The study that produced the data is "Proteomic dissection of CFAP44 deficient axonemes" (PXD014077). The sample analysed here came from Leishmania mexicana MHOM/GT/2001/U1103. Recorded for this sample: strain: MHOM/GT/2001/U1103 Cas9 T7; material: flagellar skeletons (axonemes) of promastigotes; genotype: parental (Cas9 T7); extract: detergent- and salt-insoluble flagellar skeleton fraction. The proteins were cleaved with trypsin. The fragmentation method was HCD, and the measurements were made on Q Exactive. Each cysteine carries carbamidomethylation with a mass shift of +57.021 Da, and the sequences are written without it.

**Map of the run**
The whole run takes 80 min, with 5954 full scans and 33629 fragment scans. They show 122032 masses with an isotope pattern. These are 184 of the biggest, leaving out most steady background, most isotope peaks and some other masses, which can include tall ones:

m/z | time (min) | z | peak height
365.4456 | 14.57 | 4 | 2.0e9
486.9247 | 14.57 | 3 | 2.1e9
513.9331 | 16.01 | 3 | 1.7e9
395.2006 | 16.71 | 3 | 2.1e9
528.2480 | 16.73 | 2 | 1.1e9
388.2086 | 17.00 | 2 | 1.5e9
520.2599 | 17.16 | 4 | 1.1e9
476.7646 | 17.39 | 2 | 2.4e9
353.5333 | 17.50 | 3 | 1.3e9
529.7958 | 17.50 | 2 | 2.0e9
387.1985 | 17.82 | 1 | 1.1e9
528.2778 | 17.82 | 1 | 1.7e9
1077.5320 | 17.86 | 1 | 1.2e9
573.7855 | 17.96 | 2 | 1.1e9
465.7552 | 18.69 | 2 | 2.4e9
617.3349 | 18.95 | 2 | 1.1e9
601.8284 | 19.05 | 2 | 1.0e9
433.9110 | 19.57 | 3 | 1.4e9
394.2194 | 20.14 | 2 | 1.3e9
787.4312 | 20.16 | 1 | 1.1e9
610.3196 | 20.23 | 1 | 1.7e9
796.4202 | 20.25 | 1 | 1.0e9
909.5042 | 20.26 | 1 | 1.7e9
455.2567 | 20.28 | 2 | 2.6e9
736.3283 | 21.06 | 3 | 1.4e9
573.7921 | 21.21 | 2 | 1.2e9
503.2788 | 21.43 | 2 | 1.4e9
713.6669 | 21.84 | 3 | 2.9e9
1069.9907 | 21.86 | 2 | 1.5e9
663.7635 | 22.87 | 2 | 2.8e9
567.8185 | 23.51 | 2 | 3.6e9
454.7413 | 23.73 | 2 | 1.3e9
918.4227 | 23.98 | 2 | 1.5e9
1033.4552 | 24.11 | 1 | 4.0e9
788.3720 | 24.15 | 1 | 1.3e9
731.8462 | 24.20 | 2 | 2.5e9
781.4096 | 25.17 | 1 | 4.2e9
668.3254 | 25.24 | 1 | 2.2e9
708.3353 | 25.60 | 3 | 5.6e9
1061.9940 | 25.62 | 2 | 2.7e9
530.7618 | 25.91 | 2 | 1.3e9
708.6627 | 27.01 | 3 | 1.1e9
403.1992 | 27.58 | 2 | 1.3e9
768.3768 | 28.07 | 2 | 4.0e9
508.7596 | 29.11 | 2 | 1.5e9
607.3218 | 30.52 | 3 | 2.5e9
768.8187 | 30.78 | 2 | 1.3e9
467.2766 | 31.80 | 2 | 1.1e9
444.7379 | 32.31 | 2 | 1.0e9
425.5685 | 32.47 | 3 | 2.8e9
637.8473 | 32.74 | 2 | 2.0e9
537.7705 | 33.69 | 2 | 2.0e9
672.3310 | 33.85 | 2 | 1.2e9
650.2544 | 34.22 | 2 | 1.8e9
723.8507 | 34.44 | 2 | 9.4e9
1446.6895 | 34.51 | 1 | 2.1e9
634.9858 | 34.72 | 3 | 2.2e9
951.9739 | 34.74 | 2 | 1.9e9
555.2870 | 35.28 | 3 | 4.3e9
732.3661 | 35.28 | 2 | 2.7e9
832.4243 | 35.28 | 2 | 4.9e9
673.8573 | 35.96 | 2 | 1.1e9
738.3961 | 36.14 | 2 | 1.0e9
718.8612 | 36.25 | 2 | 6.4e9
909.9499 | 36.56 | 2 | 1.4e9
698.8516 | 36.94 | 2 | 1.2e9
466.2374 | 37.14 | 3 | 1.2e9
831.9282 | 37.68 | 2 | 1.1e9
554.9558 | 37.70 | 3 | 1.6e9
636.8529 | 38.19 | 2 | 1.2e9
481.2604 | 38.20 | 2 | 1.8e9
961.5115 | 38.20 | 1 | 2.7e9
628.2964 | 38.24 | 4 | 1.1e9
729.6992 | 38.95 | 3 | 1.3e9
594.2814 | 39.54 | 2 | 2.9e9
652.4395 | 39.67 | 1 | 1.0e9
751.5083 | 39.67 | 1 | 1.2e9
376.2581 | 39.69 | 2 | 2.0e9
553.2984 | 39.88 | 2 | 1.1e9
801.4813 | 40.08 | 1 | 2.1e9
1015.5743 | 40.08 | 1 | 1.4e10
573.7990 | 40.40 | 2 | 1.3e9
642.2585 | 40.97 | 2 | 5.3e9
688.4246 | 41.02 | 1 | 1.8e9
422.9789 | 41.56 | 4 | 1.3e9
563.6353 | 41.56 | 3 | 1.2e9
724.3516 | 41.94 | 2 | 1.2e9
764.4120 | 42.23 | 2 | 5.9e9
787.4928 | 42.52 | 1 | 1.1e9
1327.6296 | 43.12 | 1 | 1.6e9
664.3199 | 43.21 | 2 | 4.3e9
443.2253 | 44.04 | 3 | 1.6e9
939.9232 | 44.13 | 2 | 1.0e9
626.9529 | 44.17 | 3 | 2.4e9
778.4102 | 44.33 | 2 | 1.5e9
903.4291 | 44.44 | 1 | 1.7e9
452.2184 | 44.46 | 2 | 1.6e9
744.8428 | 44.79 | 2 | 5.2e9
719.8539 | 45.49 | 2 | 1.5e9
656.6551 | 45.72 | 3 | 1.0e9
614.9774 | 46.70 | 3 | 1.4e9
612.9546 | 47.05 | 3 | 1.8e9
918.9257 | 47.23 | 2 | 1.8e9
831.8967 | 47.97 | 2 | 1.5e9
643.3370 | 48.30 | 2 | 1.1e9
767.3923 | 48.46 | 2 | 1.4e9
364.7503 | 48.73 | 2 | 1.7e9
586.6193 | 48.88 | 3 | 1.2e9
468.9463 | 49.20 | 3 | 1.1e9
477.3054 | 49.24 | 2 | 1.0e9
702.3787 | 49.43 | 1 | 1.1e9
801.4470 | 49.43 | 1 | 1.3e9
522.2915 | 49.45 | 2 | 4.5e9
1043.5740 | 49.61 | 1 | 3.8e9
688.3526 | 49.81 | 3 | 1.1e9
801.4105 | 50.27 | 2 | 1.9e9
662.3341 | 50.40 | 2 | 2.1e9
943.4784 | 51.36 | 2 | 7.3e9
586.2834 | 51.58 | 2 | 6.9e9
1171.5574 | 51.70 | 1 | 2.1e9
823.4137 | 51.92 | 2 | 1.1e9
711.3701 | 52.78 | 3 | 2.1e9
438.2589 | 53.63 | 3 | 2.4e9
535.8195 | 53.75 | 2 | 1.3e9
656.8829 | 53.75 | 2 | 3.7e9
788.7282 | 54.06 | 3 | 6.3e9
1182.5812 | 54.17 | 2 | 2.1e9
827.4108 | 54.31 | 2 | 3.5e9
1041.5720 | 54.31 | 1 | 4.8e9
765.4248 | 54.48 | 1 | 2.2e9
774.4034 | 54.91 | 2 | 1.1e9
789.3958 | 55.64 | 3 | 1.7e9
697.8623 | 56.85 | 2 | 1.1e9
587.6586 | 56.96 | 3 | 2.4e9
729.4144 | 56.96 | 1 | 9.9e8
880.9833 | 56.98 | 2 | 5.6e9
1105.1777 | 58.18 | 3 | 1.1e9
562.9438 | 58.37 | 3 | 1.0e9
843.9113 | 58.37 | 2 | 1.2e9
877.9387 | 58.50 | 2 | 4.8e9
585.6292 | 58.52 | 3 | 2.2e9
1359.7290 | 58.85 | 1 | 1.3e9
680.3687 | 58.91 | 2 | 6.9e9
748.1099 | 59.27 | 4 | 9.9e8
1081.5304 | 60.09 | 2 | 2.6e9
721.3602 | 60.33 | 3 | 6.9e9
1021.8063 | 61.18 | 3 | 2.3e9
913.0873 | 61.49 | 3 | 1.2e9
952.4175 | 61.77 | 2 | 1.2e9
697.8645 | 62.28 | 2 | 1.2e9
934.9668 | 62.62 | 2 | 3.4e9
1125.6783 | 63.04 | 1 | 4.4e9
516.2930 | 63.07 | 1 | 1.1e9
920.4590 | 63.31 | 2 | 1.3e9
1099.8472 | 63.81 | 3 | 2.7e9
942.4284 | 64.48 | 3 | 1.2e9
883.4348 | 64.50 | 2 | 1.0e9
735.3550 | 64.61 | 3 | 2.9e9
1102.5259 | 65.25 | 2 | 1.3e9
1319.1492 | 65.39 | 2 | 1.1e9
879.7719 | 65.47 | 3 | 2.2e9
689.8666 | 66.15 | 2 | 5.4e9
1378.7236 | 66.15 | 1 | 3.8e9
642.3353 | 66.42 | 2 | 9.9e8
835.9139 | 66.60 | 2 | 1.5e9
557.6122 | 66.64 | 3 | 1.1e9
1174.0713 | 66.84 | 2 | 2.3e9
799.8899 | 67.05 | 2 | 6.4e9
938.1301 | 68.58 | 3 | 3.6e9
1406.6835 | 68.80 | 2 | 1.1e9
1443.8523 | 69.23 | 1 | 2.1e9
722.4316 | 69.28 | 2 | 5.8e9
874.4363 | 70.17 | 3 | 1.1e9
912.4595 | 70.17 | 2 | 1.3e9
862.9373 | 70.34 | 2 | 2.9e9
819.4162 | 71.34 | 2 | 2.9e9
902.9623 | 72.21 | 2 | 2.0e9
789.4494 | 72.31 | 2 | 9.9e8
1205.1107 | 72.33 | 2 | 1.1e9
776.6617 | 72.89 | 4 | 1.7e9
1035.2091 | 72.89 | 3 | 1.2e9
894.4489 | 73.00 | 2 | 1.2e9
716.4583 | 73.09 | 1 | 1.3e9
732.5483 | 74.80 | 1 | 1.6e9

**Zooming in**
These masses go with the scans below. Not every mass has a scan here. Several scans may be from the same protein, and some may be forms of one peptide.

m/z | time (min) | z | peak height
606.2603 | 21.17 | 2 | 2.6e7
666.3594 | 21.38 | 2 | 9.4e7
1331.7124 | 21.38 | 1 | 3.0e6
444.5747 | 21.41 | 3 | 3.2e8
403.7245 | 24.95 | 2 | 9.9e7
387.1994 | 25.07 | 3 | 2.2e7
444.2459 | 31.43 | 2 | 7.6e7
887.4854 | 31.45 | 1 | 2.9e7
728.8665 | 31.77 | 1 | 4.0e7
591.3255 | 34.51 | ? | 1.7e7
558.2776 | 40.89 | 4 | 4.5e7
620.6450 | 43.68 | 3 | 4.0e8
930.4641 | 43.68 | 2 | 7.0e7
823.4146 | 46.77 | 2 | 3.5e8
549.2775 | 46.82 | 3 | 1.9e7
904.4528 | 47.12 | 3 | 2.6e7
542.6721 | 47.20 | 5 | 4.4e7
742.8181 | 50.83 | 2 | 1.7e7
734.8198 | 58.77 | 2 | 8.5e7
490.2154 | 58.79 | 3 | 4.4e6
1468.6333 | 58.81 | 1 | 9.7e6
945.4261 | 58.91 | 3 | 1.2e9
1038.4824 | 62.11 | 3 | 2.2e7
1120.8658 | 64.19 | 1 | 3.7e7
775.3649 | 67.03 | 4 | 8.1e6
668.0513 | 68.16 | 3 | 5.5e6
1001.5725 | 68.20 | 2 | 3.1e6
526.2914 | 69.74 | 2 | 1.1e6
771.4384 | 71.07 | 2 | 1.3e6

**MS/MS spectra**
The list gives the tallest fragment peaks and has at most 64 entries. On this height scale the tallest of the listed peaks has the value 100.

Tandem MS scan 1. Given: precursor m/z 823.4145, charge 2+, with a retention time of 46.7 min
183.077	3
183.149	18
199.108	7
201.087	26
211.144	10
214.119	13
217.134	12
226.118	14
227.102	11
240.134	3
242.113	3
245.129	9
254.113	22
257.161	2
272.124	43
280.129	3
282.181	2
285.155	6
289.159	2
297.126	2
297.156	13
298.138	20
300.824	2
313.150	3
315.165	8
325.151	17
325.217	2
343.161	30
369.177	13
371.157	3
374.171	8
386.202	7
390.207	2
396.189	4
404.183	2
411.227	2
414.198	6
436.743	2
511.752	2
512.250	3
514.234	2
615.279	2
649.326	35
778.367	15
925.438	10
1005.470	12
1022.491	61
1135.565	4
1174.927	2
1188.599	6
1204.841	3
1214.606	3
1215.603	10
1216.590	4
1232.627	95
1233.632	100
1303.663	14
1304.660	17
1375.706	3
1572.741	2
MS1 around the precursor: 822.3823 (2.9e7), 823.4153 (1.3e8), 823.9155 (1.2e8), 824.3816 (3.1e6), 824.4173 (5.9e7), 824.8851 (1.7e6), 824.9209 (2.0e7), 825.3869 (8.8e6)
Shortlist:
1. EAAAAPLPFEGTTTNR (high, 99%)
Peaks accounted for: 1233.632 -> y11 13C | 1232.627 -> y11 | 1022.491 -> y9 | 272.124 -> b3 | 649.326 -> y6 | 343.161 -> b4 | 201.087 -> b2 | 254.113 -> b3-H2O | 183.149 -> int. PL-CO | 1304.660 -> y12 13C | 325.151 -> b4-H2O | 778.367 -> y7 | 1303.663 -> y12 | 214.119 -> int. AAA | 217.134 -> int. PF-CO | 1005.470 -> y9-NH3 | 1215.603 -> y11-NH3 | 211.144 -> int. PL | 925.438 -> y8 | 245.129 -> int. PF | 315.165 -> a4 | 374.171 -> int. PFE | 386.202 -> a5 | 285.155 -> int. AAAA | 414.198 -> b5 | 396.189 -> b5-H2O | 1135.565 -> y10 | 512.250 -> y9^2 13C | 183.077 -> b2-H2O | 240.134 -> int. AAP | 1214.606 -> y11-H2O | 511.752 -> y9^2 | 282.181 -> int. APL | 289.159 -> y2 | 390.207 -> y3

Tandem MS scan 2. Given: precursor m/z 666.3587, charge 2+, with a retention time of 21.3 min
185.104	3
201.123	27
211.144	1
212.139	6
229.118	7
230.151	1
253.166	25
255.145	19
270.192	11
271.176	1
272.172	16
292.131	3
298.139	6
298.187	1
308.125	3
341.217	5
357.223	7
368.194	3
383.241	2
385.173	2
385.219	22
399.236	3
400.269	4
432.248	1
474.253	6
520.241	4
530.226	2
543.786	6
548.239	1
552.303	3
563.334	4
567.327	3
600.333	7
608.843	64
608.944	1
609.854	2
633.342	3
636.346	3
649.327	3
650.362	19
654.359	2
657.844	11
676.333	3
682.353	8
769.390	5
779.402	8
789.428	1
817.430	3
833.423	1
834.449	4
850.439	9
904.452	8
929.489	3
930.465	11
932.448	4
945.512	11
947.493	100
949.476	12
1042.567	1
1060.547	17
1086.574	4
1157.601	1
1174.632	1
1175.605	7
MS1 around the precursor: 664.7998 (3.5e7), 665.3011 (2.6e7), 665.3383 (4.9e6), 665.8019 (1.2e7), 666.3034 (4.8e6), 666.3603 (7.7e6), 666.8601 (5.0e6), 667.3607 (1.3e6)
Shortlist:
1. DLRPAESYKPR (high, 99%)
Peaks accounted for: 947.493 -> y8 | 608.843 -> y10^2 | 201.123 -> a2 | 385.219 -> b3 | 650.362 -> y5 | 255.145 -> y2-NH3 | 1060.547 -> b9 | 272.172 -> y2 | 657.844 -> prec-NH3^2 | 930.465 -> y8-NH3 | 270.192 -> int. LR | 850.439 -> y7 | 779.402 -> y6 | 904.452 -> a8 | 682.353 -> b6 | 357.223 -> a3 | 600.333 -> y10-NH3^2 | 229.118 -> b2 | 474.253 -> y8^2 | 543.786 -> y9-NH3^2 | 298.139 -> int. PAE | 769.390 -> b7 | 932.448 -> b8 | 1086.574 -> y9-NH3 | 563.334 -> y4 | 400.269 -> y3 | 552.303 -> y9^2 | 368.194 -> b3-NH3 | 633.342 -> y5-NH3 | 929.489 -> y8-H2O | 676.333 -> int. PAESYK | 654.359 -> a6 | 383.241 -> y3-NH3 | 385.173 -> int. PAES | 833.423 -> y7-NH3 | 548.239 -> int. PAESY | 1157.601 -> b10

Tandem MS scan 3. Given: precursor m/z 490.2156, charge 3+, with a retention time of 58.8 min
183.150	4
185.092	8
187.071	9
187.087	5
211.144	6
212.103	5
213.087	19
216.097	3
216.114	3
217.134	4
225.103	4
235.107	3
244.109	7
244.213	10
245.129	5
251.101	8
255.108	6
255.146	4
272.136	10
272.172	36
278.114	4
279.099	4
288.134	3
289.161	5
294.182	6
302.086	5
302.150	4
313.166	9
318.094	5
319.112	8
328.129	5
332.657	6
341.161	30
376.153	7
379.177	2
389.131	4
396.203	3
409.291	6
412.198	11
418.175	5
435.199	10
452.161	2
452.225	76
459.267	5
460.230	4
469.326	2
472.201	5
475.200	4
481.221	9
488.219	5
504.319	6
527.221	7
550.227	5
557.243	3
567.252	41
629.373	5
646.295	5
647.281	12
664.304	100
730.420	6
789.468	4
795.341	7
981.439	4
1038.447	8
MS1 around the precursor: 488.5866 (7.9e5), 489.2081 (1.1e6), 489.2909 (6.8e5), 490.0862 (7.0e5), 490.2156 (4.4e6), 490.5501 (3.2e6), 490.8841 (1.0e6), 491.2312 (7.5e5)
Shortlist:
1. ADFPGWMPDYNR (high, 99%)
Peaks accounted for: 664.304 -> y5 | 452.225 -> y3 | 567.252 -> y4 | 341.161 -> int. PGW | 213.087 -> int. PD | 647.281 -> y5-NH3 | 435.199 -> y3-NH3 | 272.136 -> y2-NH3 | 187.071 -> b2 | 251.101 -> int. DY-CO | 185.092 -> int. PD-CO | 1038.447 -> y8 | 376.153 -> int. PDY | 795.341 -> y6 | 244.109 -> int. GW | 332.657 -> y5^2 | 289.161 -> y2 | 646.295 -> y5-H2O | 245.129 -> int. FP | 550.227 -> y4-NH3 | 488.219 -> b5 | 472.201 -> int. PGWM | 302.150 -> int. FPG | 217.134 -> int. FP-CO | 279.099 -> int. DY | 278.114 -> int. YN | 216.114 -> int. GW-CO

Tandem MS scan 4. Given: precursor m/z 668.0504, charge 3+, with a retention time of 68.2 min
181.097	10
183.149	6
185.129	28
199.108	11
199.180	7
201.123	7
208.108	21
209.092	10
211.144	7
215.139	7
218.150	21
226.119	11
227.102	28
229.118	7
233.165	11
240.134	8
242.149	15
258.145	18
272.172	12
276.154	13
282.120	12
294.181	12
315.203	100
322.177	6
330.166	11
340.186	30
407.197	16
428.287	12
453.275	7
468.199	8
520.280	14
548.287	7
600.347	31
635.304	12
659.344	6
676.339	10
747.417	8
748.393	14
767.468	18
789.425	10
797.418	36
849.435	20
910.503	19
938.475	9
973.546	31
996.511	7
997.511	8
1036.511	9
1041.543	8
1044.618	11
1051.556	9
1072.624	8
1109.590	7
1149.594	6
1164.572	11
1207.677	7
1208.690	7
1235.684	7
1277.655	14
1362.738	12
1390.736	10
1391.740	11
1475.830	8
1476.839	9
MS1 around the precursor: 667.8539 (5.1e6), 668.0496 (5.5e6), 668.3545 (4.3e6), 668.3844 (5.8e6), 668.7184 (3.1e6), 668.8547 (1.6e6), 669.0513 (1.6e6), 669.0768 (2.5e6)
Shortlist:
1. ALIQLYRDVYPELLPAK (fairly high, 90%)
Peaks accounted for: 315.203 -> y3 | 973.546 -> b8 | 340.186 -> int. PEL | 185.129 -> b2 | 218.150 -> y2 | 767.468 -> y7 | 428.287 -> y4 | 1044.618 -> a9 | 1072.624 -> b9 | 1235.684 -> b10 | 201.123 -> y2-NH3 | 1208.690 -> a10 13C | 1207.677 -> a10 | 322.177 -> int. PEL-H2O

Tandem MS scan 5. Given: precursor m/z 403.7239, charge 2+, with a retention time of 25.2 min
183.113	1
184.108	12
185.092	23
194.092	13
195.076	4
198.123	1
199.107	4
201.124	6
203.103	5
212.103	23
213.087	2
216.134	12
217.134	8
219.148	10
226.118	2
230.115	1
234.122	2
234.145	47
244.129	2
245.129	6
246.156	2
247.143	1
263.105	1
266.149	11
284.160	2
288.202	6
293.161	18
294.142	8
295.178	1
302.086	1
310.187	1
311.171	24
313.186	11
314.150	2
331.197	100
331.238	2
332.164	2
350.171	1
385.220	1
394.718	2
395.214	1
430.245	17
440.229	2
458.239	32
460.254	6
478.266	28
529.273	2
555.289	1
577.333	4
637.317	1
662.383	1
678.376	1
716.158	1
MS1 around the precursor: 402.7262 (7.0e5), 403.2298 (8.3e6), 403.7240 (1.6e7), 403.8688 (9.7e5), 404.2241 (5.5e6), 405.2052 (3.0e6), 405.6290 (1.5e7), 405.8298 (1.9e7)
Shortlist:
1. QTVFPSK (high, 99%)
Peaks accounted for: 331.197 -> y3 | 234.145 -> y2 | 458.239 -> b4-H2O | 478.266 -> y4 | 311.171 -> b3-H2O | 185.092 -> int. PS | 212.103 -> b2-H2O | 216.134 -> y2-H2O | 313.186 -> y3-H2O | 219.148 -> int. VF-CO | 217.134 -> int. FP-CO | 460.254 -> y4-H2O | 245.129 -> int. FP | 201.124 -> int. TV | 577.333 -> y5 | 213.087 -> b2-NH3 | 394.718 -> prec-H2O^2 | 230.115 -> b2 | 555.289 -> b5-H2O | 678.376 -> y6 | 395.214 -> prec-NH3^2 | 247.143 -> int. VF | 183.113 -> int. TV-H2O

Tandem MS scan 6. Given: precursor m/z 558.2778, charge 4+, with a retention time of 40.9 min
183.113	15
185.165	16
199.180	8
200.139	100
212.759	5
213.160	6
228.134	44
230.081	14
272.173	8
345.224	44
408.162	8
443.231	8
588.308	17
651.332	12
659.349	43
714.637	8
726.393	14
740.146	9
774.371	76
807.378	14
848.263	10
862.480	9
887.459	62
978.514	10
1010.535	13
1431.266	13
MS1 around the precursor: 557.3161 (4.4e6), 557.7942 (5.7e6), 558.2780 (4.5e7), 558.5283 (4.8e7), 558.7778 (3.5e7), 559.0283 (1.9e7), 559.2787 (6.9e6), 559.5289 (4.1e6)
Shortlist: not identified
Several fragments fit a peptide of similar m/z: NLIDAGADGIR/2 at m/z 557.80, with 228.134 -> b2 | 345.224 -> y3 | 588.308 -> y6 | 659.349 -> y7 | 774.371 -> y8 | 887.459 -> y9

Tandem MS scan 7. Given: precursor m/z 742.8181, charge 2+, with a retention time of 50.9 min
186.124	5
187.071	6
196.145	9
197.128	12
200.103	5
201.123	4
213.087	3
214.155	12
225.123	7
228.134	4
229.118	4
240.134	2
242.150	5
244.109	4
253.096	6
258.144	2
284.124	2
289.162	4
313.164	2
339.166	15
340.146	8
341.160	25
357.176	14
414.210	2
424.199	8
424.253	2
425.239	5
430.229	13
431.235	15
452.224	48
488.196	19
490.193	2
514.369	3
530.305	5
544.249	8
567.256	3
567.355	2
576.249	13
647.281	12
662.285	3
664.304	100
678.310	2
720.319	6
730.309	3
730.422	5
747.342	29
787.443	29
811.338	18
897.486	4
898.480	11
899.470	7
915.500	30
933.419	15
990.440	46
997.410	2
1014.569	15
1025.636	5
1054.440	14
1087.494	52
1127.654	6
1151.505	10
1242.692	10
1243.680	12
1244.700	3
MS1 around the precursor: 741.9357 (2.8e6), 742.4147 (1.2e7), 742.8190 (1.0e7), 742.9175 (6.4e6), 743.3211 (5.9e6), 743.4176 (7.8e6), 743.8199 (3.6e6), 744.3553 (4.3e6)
Against scan 3, this peptide measures about 16.00 Da heavier. Shared peaks include that scan's b2, y2, y3, y4 and y5. Moved by the same mass: scan 3's y6 to 811.338, y8 to 1054.440.
Shortlist:
1. ADFPGWM(ox)PDYNR (high, 99%)
Peaks accounted for: 664.304 -> y5 | 1087.494 -> y9-CH4SO | 452.224 -> y3 | 990.440 -> y8-CH4SO | 747.342 -> y6-CH4SO | 341.160 -> int. PGW | 488.196 -> int. PGWM(ox) | 811.338 -> y6 | 933.419 -> y7-CH4SO | 1054.440 -> y8 | 576.249 -> y9^2 | 647.281 -> y5-NH3 | 1151.505 -> y9 | 544.249 -> y9-CH4SO^2 | 187.071 -> b2 | 289.162 -> y2 | 567.256 -> y4 | 997.410 -> y7 | 490.193 -> int. PDYN

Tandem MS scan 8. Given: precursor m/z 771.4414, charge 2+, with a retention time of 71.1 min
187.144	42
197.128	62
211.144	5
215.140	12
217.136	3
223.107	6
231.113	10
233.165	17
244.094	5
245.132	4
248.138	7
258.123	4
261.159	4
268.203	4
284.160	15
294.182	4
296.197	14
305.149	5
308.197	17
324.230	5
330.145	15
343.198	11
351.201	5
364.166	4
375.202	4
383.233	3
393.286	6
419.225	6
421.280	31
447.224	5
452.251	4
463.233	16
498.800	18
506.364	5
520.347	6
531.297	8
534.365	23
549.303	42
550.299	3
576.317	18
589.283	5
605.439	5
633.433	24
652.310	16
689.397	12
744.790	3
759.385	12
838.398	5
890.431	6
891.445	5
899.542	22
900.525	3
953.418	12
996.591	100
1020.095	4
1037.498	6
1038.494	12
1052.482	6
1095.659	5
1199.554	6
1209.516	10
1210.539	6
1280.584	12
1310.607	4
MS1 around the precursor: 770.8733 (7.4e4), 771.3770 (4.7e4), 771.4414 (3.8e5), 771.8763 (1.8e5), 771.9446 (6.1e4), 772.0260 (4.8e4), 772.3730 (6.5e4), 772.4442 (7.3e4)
Shortlist:
1. YSPVVPPLILVGCK (high, 99%)
Peaks accounted for: 996.591 -> y9 | 421.280 -> int. PPLI | 633.433 -> int. PPLILV | 534.365 -> int. PPLIL | 899.542 -> y8 | 498.800 -> y9^2 | 576.317 -> y5 | 308.197 -> int. PPL | 463.233 -> y4 | 330.145 -> b3-H2O | 284.160 -> int. SPV | 296.197 -> int. PVV | 689.397 -> y6 | 223.107 -> a2 | 419.225 -> a4 | 1095.659 -> y10 | 324.230 -> int. PLI | 447.224 -> b4 | 294.182 -> int. VPP | 364.166 -> y3
Another precursor seems to contribute: IFAGDFMGINWNR/2 at m/z 770.87, with 261.159 -> b2 | 589.283 -> y4 | 759.385 -> y6 | 890.431 -> y7 | 1037.498 -> y8 | 1280.584 -> y11

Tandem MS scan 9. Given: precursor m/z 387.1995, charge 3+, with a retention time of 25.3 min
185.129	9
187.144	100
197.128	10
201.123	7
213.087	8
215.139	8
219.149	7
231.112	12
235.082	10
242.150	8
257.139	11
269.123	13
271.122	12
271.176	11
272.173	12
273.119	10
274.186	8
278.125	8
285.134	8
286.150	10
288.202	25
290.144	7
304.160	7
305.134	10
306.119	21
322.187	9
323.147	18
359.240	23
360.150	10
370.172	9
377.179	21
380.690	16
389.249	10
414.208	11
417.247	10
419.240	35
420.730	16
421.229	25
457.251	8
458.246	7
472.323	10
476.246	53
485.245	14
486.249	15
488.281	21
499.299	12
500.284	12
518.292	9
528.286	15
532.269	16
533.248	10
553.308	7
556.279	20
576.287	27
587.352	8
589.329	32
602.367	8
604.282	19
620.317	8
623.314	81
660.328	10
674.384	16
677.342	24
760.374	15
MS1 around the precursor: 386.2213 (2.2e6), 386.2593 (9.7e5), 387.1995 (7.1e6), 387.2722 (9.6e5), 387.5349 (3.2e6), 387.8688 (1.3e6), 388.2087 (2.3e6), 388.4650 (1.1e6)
Shortlist:
1. TIANHFVSDR (high, 99%)
Peaks accounted for: 187.144 -> a2 | 623.314 -> y5 | 476.246 -> y4 | 377.179 -> y3 | 323.147 -> int. ANH | 380.690 -> y6^2 | 760.374 -> y6 | 360.150 -> y3-NH3 | 273.119 -> y2-NH3 | 197.128 -> b2-H2O | 215.139 -> b2 | 290.144 -> y2

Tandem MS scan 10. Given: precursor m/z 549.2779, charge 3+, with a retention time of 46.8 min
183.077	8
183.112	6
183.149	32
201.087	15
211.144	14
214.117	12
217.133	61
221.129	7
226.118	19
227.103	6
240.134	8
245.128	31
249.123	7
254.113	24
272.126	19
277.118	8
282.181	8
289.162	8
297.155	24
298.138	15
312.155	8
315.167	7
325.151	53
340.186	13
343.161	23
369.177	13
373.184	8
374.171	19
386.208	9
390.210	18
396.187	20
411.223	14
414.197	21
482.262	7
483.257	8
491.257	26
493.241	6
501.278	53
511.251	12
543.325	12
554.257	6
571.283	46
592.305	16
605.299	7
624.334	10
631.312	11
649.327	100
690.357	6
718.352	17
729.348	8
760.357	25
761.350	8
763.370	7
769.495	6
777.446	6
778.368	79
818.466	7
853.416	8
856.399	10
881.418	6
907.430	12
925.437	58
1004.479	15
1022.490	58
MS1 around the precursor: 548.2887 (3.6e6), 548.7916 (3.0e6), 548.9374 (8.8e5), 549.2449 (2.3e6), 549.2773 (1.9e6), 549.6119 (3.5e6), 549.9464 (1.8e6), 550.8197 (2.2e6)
Same neutral mass as scan 1, at another charge and at about the same time. The peaks in common include scan 1's b4, b5, y2, y3, y6, y7, y8 and y9.
Shortlist:
1. EAAAAPLPFEGTTTNR (high, 99%)
Peaks accounted for: 649.327 -> y6 | 778.368 -> y7 | 217.133 -> int. PF-CO | 1022.490 -> y9 | 925.437 -> y8 | 325.151 -> b4-H2O | 183.149 -> int. PL-CO | 245.128 -> int. PF | 491.257 -> y4 | 760.357 -> y7-H2O | 254.113 -> b3-H2O | 343.161 -> b4 | 414.197 -> b5 | 396.187 -> b5-H2O | 272.126 -> b3 | 374.171 -> int. PFE | 390.210 -> y3 | 592.305 -> y5 | 201.087 -> b2 | 1004.479 -> y9-H2O | 211.144 -> int. PL | 511.251 -> b6 | 907.430 -> y8-H2O | 214.117 -> int. AAA | 631.312 -> y6-H2O | 624.334 -> b7 | 282.181 -> int. APL | 183.077 -> b2-H2O | 289.162 -> y2 | 373.184 -> y3-NH3 | 483.257 -> a6 | 277.118 -> int. FE | 240.134 -> int. AAP | 315.167 -> a4 | 249.123 -> int. FE-CO | 493.241 -> b6-H2O

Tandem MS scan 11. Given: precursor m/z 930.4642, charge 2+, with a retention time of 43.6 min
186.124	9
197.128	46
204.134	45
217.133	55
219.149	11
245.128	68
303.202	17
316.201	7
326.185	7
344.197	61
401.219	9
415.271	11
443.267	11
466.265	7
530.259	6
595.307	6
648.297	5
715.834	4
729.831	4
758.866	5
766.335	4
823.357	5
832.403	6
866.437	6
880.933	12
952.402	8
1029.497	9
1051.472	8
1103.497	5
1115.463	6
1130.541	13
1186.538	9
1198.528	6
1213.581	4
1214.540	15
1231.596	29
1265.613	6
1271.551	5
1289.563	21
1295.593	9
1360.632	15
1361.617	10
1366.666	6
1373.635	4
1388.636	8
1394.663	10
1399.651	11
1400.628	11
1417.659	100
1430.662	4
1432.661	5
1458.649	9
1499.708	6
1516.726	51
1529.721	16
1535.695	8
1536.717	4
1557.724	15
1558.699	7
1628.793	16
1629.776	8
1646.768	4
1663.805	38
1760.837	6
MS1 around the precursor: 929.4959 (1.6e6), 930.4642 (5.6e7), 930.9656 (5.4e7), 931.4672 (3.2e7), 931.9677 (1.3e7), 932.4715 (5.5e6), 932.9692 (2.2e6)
Shortlist:
1. VPFVGETTYRDEYVGK (high, 99%)
Peaks accounted for: 1417.659 -> y12 | 245.128 -> int. PF | 344.197 -> b3 | 217.133 -> int. PF-CO | 1516.726 -> y13 | 197.128 -> b2 | 204.134 -> y2 | 1663.805 -> y14 | 1231.596 -> y10 | 303.202 -> y3 | 1529.721 -> a13 | 1557.724 -> b13 | 1360.632 -> y11 | 1130.541 -> y9 | 880.933 -> y15^2 | 443.267 -> b4 | 1399.651 -> y12-H2O | 415.271 -> a4 | 1400.628 -> y12-NH3 | 1394.663 -> b12 | 1029.497 -> y8 | 401.219 -> int. PFVG | 186.124 -> y2-H2O | 316.201 -> a3 | 326.185 -> b3-H2O | 466.265 -> y4 | 1265.613 -> b11 | 530.259 -> int. PFVGE | 832.403 -> y14^2 | 1760.837 -> y15 | 595.307 -> y5 | 866.437 -> y7 | 1499.708 -> y13-NH3 | 1366.666 -> a12 | 758.866 -> y13^2 | 1646.768 -> y14-NH3 | 1213.581 -> y10-H2O

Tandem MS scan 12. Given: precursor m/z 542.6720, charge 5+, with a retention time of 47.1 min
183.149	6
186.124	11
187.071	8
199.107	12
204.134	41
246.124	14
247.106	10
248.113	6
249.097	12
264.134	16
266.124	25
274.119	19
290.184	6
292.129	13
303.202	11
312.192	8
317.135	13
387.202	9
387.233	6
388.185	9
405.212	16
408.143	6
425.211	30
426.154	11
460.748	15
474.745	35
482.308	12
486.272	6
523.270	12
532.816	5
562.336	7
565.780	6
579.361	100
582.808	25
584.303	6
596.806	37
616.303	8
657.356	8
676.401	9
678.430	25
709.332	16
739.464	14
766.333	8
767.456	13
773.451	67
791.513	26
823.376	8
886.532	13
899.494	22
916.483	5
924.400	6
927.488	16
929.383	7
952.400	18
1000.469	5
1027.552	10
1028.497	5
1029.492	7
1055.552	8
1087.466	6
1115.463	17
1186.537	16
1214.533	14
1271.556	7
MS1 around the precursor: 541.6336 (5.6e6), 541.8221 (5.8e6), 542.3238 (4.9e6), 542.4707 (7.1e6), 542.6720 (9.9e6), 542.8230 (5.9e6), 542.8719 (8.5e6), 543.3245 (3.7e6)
Shortlist:
1. HQCPGLRVPFVGETTYRDEYVGK isolated at M+1 (high, 99%)
Peaks accounted for: 204.134 -> y2 | 596.806 -> b10^2 | 474.745 -> b8^2 | 425.211 -> b7^2 | 266.124 -> b2 | 709.332 -> y12^2 | 523.270 -> b9^2 | 249.097 -> b2-NH3 | 186.124 -> y2-H2O | 426.154 -> b3 | 303.202 -> y3 | 616.303 -> y10^2 | 1029.492 -> y8 | 408.143 -> b3-H2O | 565.780 -> y9^2 | 248.113 -> b2-H2O

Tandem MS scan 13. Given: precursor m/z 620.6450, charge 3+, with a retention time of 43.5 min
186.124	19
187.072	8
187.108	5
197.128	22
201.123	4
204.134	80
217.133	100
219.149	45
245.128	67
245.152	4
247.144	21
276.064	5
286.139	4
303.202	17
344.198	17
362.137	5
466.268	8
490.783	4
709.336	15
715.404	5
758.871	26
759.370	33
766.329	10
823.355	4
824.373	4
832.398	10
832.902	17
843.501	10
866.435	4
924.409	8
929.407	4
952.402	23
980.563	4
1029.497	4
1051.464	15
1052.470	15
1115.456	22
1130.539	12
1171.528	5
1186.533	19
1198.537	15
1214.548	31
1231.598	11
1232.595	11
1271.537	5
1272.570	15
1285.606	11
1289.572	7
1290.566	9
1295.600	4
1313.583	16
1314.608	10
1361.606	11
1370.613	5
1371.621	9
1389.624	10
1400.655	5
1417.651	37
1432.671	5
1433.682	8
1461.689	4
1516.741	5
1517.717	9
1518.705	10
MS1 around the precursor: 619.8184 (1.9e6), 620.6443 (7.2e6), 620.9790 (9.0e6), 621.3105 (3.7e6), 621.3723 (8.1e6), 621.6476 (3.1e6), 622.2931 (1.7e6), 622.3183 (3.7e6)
The same neutral mass as scan 11, in a different charge state and at about the same time. Shared peaks include scan 11's y7, y8, y9, y10, y12, y13, y13^2 and y14^2.
Shortlist:
1. VPFVGETTYRDEYVGK (high, 99%)
Peaks accounted for: 204.134 -> y2 | 1417.651 -> y12 | 759.370 -> y13^2 13C | 1214.548 -> y10-NH3 | 758.871 -> y13^2 | 197.128 -> b2 | 186.124 -> y2-H2O | 303.202 -> y3 | 832.902 -> y14^2 13C | 344.198 -> b3 | 709.336 -> y12^2 | 1130.539 -> y9 | 1232.595 -> y10 13C | 1231.598 -> y10 | 832.398 -> y14^2 | 466.268 -> y4 | 187.108 -> y2-NH3 | 1516.741 -> y13 | 1400.655 -> y12-NH3 | 1029.497 -> y8 | 866.435 -> y7 | 286.139 -> int. VGE

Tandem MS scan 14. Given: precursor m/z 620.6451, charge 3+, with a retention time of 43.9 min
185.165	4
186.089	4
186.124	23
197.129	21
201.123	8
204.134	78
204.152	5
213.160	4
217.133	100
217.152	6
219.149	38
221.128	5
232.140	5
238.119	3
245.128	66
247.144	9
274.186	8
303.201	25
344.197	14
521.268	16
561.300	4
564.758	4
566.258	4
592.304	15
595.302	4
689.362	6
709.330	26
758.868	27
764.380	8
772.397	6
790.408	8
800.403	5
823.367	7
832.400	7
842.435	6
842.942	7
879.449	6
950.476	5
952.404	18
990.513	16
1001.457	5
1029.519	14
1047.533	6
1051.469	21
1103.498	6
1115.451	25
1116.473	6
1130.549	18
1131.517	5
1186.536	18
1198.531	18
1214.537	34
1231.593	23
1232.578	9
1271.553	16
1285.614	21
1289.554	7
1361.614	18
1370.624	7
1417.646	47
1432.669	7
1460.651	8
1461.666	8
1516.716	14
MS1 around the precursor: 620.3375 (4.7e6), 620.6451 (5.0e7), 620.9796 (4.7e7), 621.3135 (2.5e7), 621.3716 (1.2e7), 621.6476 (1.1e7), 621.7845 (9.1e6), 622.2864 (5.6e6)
The same precursor as scan 13 and at about the same time. Recurring here: that scan's y3, y9, y10, y12, y12^2, y13, y13^2 and y14^2.
Shortlist:
1. VPFVGETTYRDEYVGK (high, 99%)
Peaks accounted for: 204.134 -> y2 | 1417.646 -> y12 | 758.868 -> y13^2 | 709.330 -> y12^2 | 303.201 -> y3 | 1231.593 -> y10 | 186.124 -> y2-H2O | 197.129 -> b2 | 1130.549 -> y9 | 1516.716 -> y13 | 344.197 -> b3 | 832.400 -> y14^2 | 595.302 -> y5

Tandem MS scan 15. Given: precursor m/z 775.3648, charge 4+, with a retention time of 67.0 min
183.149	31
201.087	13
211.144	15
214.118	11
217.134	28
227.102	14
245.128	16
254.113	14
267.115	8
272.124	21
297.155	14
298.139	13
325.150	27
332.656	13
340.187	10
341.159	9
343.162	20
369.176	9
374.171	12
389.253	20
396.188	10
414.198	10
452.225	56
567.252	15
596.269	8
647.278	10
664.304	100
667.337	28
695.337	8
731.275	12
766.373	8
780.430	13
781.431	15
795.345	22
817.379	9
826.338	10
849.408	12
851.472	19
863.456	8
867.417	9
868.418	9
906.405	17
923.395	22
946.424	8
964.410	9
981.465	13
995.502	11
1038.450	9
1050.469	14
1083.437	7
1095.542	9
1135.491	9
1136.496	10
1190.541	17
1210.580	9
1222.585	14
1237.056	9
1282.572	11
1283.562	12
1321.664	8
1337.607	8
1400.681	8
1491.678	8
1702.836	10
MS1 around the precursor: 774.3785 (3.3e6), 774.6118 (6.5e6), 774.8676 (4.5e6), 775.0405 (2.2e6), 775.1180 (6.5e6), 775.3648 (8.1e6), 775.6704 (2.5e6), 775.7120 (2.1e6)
Shortlist:
1. EAAAAPLPFEGTTTN(deam)RADFPGWMPDYNR isolated at M+2 (fairly high, 85%)
Peaks accounted for: 664.304 -> y5 | 452.225 -> y3 | 183.149 -> int. PL-CO | 217.134 -> int. PF-CO | 325.150 -> b4-H2O | 795.345 -> y6 | 272.124 -> b3 | 343.162 -> b4 | 245.128 -> int. PF | 211.144 -> int. PL | 567.252 -> y4 | 254.113 -> b3-H2O | 1050.469 -> y18^2 | 201.087 -> b2 | 332.656 -> y5^2 | 981.465 -> b19^2 | 374.171 -> int. PFE | 1282.572 -> y10 | 214.118 -> int. AAA | 414.198 -> b5 | 396.188 -> b5-H2O | 647.278 -> y5-NH3 | 1136.496 -> y9 13C | 1135.491 -> y9 | 1038.450 -> y8 | 1237.056 -> y21^2 | 341.159 -> int. PGW

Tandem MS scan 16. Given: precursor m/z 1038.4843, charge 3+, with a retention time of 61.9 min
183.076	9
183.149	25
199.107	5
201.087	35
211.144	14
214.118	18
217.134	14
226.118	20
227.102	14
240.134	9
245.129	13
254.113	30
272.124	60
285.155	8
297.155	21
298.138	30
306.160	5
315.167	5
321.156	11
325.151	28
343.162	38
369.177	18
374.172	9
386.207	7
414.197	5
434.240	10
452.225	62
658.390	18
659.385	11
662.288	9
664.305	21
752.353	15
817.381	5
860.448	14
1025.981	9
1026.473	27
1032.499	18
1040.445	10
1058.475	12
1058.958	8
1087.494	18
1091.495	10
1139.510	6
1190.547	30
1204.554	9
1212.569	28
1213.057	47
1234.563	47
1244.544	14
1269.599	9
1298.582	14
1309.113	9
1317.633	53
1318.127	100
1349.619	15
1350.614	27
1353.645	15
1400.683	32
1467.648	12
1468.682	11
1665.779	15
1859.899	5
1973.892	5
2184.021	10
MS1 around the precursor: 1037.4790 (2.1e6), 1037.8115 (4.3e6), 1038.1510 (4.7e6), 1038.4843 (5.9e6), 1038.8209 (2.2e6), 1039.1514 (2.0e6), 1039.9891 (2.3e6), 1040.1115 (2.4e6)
Shortlist:
1. EAAAAPLPFEGTTTNRADFPGWM(ox)PDYNR isolated at M+2 (fairly high, 85%)
Peaks accounted for: 452.225 -> y3 | 272.124 -> b3 | 1234.563 -> y10-CH4SO | 343.162 -> b4 | 201.087 -> b2 | 254.113 -> b3-H2O | 325.151 -> b4-H2O | 664.305 -> y5 | 214.118 -> int. AAA | 1087.494 -> y9-CH4SO | 1349.619 -> y23^2 | 1244.544 -> y21^2 | 374.172 -> int. PFE | 183.076 -> b2-H2O | 240.134 -> int. AAP | 285.155 -> int. AAAA | 315.167 -> a4 | 414.197 -> b5

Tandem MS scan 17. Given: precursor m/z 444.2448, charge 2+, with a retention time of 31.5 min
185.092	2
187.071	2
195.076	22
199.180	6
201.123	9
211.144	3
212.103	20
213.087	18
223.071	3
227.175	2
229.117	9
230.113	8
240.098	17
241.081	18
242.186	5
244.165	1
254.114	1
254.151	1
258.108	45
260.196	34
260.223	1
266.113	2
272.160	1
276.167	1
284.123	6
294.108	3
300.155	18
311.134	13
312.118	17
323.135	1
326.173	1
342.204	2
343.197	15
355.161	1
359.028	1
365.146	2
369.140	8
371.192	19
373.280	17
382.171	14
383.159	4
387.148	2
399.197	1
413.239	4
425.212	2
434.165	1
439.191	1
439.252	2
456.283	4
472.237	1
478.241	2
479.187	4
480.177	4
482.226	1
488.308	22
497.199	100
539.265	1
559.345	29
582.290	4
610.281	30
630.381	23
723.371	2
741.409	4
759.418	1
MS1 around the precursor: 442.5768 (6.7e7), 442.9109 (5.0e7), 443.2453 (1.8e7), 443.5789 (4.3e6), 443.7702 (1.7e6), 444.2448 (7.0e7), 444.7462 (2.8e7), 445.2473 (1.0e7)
Shortlist:
1. QEAADLLK (high, 99%)
Peaks accounted for: 497.199 -> b5-H2O | 258.108 -> b2 | 260.196 -> y2 | 610.281 -> b6-H2O | 559.345 -> y5 | 630.381 -> y6 | 488.308 -> y4 | 371.192 -> int. AADL | 241.081 -> b2-NH3 | 300.155 -> int. ADL | 312.118 -> b3-NH3 | 373.280 -> y3 | 240.098 -> b2-H2O | 382.171 -> b4-H2O | 311.134 -> b3-H2O | 229.117 -> int. DL | 201.123 -> int. DL-CO | 230.113 -> a2 | 199.180 -> int. LL-CO | 242.186 -> y2-H2O | 383.159 -> b4-NH3 | 741.409 -> y7-H2O | 413.239 -> int. ADLL | 387.148 -> int. EAAD | 187.071 -> int. AD | 723.371 -> b7-H2O | 342.204 -> int. DLL | 227.175 -> int. LL | 759.418 -> y7

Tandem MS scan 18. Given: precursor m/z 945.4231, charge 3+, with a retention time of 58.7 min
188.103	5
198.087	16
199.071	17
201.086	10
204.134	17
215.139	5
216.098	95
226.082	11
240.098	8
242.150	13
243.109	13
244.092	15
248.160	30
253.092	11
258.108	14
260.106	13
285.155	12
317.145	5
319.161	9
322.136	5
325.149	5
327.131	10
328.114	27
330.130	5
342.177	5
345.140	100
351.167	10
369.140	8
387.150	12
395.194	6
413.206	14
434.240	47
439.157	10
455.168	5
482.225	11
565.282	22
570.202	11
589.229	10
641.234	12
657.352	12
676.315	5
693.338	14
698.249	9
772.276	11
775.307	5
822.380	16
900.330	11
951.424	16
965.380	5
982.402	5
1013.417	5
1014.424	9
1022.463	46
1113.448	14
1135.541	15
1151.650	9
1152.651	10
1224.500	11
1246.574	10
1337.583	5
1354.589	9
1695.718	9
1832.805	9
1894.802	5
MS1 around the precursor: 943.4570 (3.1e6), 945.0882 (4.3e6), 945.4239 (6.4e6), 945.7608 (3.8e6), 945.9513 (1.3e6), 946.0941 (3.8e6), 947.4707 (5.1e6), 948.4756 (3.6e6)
Shortlist: unassigned
Several fragments fit a peptide of similar m/z: TNEIQNVAMHDGEMQIAEEQMWTK/3 at m/z 945.09, with 216.098 -> b2 | 248.160 -> y2 | 345.140 -> b3 | 434.240 -> y3 | 565.282 -> y4 | 693.338 -> y5 | 822.380 -> y6 | 951.424 -> y7 | 1022.463 -> y8 | 1135.541 -> y9 | 1832.805 -> y15

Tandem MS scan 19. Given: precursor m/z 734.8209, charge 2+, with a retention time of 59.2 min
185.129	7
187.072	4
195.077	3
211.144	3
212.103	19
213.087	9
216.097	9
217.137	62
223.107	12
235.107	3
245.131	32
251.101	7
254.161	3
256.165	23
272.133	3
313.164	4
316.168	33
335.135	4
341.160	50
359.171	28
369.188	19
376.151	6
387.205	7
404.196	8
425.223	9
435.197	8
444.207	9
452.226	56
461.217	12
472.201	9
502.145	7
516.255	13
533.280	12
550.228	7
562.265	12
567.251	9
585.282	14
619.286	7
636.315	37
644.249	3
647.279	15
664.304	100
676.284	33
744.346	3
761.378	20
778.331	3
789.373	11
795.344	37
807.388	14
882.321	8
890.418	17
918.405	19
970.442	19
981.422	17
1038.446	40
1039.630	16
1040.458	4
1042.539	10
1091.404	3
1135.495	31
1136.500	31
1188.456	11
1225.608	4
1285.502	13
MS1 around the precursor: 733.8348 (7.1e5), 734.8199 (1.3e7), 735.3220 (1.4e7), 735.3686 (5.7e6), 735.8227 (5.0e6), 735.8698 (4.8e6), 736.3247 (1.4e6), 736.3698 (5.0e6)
Same neutral mass as scan 3, at another charge and at about the same time. Recurring here: scan 3's b2, y3, y4, y5, y6 and y8.
Shortlist:
1. ADFPGWMPDYNR (high, 99%)
Peaks accounted for: 664.304 -> y5 | 452.226 -> y3 | 341.160 -> int. PGW | 1038.446 -> y8 | 795.344 -> y6 | 1136.500 -> y9 13C | 1135.495 -> y9 | 981.422 -> y7 | 647.279 -> y5-NH3 | 472.201 -> int. PGWM | 567.251 -> y4 | 435.197 -> y3-NH3 | 550.228 -> y4-NH3 | 376.151 -> int. PDY | 187.072 -> b2 | 272.133 -> y2-NH3
Another precursor seems to contribute: MLAALYGNPNFMK/2 at m/z 735.37, with 245.131 -> b2 | 316.168 -> b3 | 387.205 -> b4 | 425.223 -> y3 | 636.315 -> y5 | 970.442 -> y8 | 1225.608 -> y11

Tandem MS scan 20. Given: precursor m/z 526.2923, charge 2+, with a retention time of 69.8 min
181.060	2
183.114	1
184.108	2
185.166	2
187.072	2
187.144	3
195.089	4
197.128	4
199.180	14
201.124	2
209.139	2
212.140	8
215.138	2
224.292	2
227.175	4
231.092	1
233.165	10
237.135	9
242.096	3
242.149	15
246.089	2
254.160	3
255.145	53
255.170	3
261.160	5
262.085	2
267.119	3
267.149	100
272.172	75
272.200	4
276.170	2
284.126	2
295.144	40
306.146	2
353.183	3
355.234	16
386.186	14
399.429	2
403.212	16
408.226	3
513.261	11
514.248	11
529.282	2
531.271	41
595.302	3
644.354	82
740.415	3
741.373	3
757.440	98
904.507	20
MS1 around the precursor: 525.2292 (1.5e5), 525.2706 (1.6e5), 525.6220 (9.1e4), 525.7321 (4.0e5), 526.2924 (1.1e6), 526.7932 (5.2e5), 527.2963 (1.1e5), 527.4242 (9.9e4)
Shortlist:
1. FFLLQMPR (high, 99%)
Peaks accounted for: 267.149 -> a2 | 757.440 -> y6 | 644.354 -> y5 | 272.172 -> y2 | 255.145 -> y2-NH3 | 531.271 -> y4 | 295.144 -> b2 | 904.507 -> y7 | 403.212 -> y3 | 355.234 -> int. LLQ | 242.149 -> int. LQ | 199.180 -> int. LL-CO | 386.186 -> y3-NH3 | 513.261 -> y4-H2O | 514.248 -> y4-NH3 | 233.165 -> int. FL-CO | 261.160 -> int. FL | 227.175 -> int. LL | 254.160 -> y2-H2O | 740.415 -> y6-NH3 | 408.226 -> b3

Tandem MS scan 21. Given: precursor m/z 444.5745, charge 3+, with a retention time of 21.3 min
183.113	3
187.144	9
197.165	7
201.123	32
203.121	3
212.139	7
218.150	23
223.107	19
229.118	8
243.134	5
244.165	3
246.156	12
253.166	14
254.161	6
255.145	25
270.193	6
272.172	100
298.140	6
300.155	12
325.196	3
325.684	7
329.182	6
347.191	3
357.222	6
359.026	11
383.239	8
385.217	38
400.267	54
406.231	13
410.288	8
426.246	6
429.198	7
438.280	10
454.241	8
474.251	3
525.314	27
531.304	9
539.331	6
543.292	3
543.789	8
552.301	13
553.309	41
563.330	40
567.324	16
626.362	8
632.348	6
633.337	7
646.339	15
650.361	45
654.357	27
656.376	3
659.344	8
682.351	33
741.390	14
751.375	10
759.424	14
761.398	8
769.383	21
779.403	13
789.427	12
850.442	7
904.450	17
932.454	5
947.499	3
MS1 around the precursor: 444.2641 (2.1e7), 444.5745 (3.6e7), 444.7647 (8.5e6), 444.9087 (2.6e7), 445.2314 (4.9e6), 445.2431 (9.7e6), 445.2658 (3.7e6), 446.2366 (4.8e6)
The same neutral mass as scan 2, in a different charge state and at about the same time. The peaks in common include that scan's y3, y4, y5, y6, y7, y8, y8^2 and y9^2.
Shortlist:
1. DLRPAESYKPR (high, 99%)
Peaks accounted for: 272.172 -> y2 | 400.267 -> y3 | 650.361 -> y5 | 553.309 -> b5 | 563.330 -> y4 | 385.217 -> b3 | 682.351 -> b6 | 201.123 -> a2 | 525.314 -> a5 | 654.357 -> a6 | 255.145 -> y2-NH3 | 769.383 -> b7 | 904.450 -> a8 | 741.390 -> a7 | 406.231 -> y10^3 | 552.301 -> y9^2 | 779.403 -> y6 | 438.280 -> int. LRPA | 751.375 -> b7-H2O | 543.789 -> y9-NH3^2 | 383.239 -> y3-NH3 | 229.118 -> b2 | 454.241 -> int. RPAE | 761.398 -> y6-H2O | 633.337 -> y5-NH3 | 325.684 -> y5^2 | 850.442 -> y7 | 270.193 -> int. LR | 632.348 -> y5-H2O | 254.161 -> y2-H2O | 298.140 -> int. PAE | 357.222 -> a3 | 932.454 -> b8 | 947.499 -> y8 | 543.292 -> y9-H2O^2 | 474.251 -> y8^2 | 325.196 -> int. RPA

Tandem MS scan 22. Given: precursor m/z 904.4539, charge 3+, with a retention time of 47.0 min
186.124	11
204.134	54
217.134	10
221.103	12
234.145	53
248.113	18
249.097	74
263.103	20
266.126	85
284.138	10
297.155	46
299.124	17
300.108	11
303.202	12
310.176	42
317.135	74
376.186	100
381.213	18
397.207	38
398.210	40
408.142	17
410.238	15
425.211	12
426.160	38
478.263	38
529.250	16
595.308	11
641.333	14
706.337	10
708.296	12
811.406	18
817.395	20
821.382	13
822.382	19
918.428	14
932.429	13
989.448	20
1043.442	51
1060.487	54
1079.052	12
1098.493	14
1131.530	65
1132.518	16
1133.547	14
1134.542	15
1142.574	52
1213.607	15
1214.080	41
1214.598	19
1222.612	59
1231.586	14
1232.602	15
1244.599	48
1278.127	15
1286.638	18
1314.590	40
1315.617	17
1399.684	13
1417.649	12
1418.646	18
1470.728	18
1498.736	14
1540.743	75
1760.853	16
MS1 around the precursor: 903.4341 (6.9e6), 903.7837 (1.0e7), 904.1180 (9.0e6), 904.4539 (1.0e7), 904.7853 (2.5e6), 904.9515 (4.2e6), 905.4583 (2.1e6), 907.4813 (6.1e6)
Shortlist:
1. HQCPGLRVPFVGETTYRDEYVGK isolated at M+3 (fairly high, 90%)
Peaks accounted for: 266.126 -> b2 | 249.097 -> b2-NH3 | 204.134 -> y2 | 1244.599 -> b21-NH3^2 | 426.160 -> b3 | 248.113 -> b2-H2O | 1418.646 -> y12 13C | 408.142 -> b3-H2O | 1760.853 -> y15 | 1213.607 -> y10-H2O | 1498.736 -> y13-H2O | 1231.586 -> y10 | 303.202 -> y3 | 425.211 -> b7^2 | 1417.649 -> y12 | 595.308 -> y5 | 186.124 -> y2-H2O

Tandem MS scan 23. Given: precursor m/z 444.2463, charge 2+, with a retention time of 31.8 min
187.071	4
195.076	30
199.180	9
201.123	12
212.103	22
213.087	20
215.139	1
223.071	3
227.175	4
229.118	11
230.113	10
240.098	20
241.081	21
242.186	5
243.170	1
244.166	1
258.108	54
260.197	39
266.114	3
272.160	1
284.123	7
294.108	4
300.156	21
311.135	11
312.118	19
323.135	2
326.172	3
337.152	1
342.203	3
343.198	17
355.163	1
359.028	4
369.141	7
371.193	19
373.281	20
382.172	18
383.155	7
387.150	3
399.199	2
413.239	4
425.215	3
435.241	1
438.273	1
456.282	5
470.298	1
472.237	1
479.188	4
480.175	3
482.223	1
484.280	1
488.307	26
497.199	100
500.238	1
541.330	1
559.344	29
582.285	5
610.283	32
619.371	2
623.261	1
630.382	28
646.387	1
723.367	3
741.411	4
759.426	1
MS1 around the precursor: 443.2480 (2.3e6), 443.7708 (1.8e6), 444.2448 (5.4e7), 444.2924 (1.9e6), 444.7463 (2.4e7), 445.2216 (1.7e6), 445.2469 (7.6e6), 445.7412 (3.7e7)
Same precursor as scan 17 and at about the same time. The peaks in common include that scan's b2, y2, y3, y4, y5, y6 and y7.
Shortlist:
1. QEAADLLK (high, 99%)
Peaks accounted for: 497.199 -> b5-H2O | 258.108 -> b2 | 260.197 -> y2 | 610.283 -> b6-H2O | 559.344 -> y5 | 630.382 -> y6 | 488.307 -> y4 | 241.081 -> b2-NH3 | 300.156 -> int. ADL | 240.098 -> b2-H2O | 373.281 -> y3 | 371.193 -> int. AADL | 312.118 -> b3-NH3 | 382.172 -> b4-H2O | 201.123 -> int. DL-CO | 311.135 -> b3-H2O | 229.118 -> int. DL | 230.113 -> a2 | 199.180 -> int. LL-CO | 383.155 -> b4-NH3 | 242.186 -> y2-H2O | 413.239 -> int. ADLL | 227.175 -> int. LL | 187.071 -> int. AD | 741.411 -> y7-H2O | 342.203 -> int. DLL | 387.150 -> int. EAAD | 723.367 -> b7-H2O | 759.426 -> y7 | 243.170 -> y2-NH3 | 541.330 -> y5-H2O | 470.298 -> y4-H2O | 435.241 -> prec-H2O^2

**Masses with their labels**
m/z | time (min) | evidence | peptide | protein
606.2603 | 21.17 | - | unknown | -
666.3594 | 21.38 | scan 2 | DLRPAESYKPR | STOP axonemal protein (E9AX44)
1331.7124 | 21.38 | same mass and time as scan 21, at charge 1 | DLRPAESYKPR | STOP axonemal protein (E9AX44)
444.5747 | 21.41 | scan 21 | DLRPAESYKPR | STOP axonemal protein (E9AX44)
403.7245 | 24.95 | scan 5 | QTVFPSK | STOP axonemal protein (E9AX44)
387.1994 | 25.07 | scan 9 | TIANHFVSDR | Protein SDA1 (E9ARB0)
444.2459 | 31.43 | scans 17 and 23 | QEAADLLK | STOP axonemal protein (E9AX44)
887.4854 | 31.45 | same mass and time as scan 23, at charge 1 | QEAADLLK | STOP axonemal protein (E9AX44)
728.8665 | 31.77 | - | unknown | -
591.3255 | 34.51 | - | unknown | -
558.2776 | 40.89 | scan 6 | unknown | -
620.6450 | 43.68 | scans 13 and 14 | VPFVGETTYRDEYVGK | STOP axonemal protein (E9AX44)
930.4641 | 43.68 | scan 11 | VPFVGETTYRDEYVGK | STOP axonemal protein (E9AX44)
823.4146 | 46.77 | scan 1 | EAAAAPLPFEGTTTNR | STOP axonemal protein (E9AX44)
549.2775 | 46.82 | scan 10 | EAAAAPLPFEGTTTNR | STOP axonemal protein (E9AX44)
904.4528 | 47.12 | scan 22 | HQCPGLRVPFVGETTYRDEYVGK isolated at M+3 | STOP axonemal protein (E9AX44)
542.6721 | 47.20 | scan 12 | HQCPGLRVPFVGETTYRDEYVGK isolated at M+1 | STOP axonemal protein (E9AX44)
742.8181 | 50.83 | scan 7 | ADFPGWM(ox)PDYNR | STOP axonemal protein (E9AX44)
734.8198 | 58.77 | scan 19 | ADFPGWMPDYNR | STOP axonemal protein (E9AX44)
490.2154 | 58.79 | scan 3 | ADFPGWMPDYNR | STOP axonemal protein (E9AX44)
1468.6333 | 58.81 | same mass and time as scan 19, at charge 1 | ADFPGWMPDYNR | STOP axonemal protein (E9AX44)
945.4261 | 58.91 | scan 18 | unknown | -
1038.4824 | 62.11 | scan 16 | EAAAAPLPFEGTTTNRADFPGWM(ox)PDYNR isolated at M+2 | STOP axonemal protein (E9AX44)
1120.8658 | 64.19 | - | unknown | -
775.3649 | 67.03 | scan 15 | EAAAAPLPFEGTTTN(deam)RADFPGWMPDYNR isolated at M+2 | STOP axonemal protein (E9AX44)
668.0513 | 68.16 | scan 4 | ALIQLYRDVYPELLPAK | Protein SDA1 (E9ARB0)
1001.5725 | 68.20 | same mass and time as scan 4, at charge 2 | ALIQLYRDVYPELLPAK | Protein SDA1 (E9ARB0)
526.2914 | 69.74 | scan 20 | FFLLQMPR | Protein SDA1 (E9ARB0)
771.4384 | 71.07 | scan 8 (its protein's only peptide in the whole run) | YSPVVPPLILVGCK | Small GTP-binding protein Rab7 (E9ANC7) (rests on one peptide)

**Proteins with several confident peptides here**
- Scans 1, 2, 3, 5, 7, 10, 11, 12, 13, 14, 15, 16, 17, 19, 21, 22 and 23: 8 peptides of STOP axonemal protein (LMXM_24_1980, E9AX44). These scans cover residues 28-50, 62-68, 79-86 and 89-127 of its 266 residues.
- Scans 4, 9 and 20: 3 peptides of Protein SDA1 (LMXM_17_1370, E9ARB0). These scans cover residues 219-226, 385-394 and 444-460 of its 866 residues.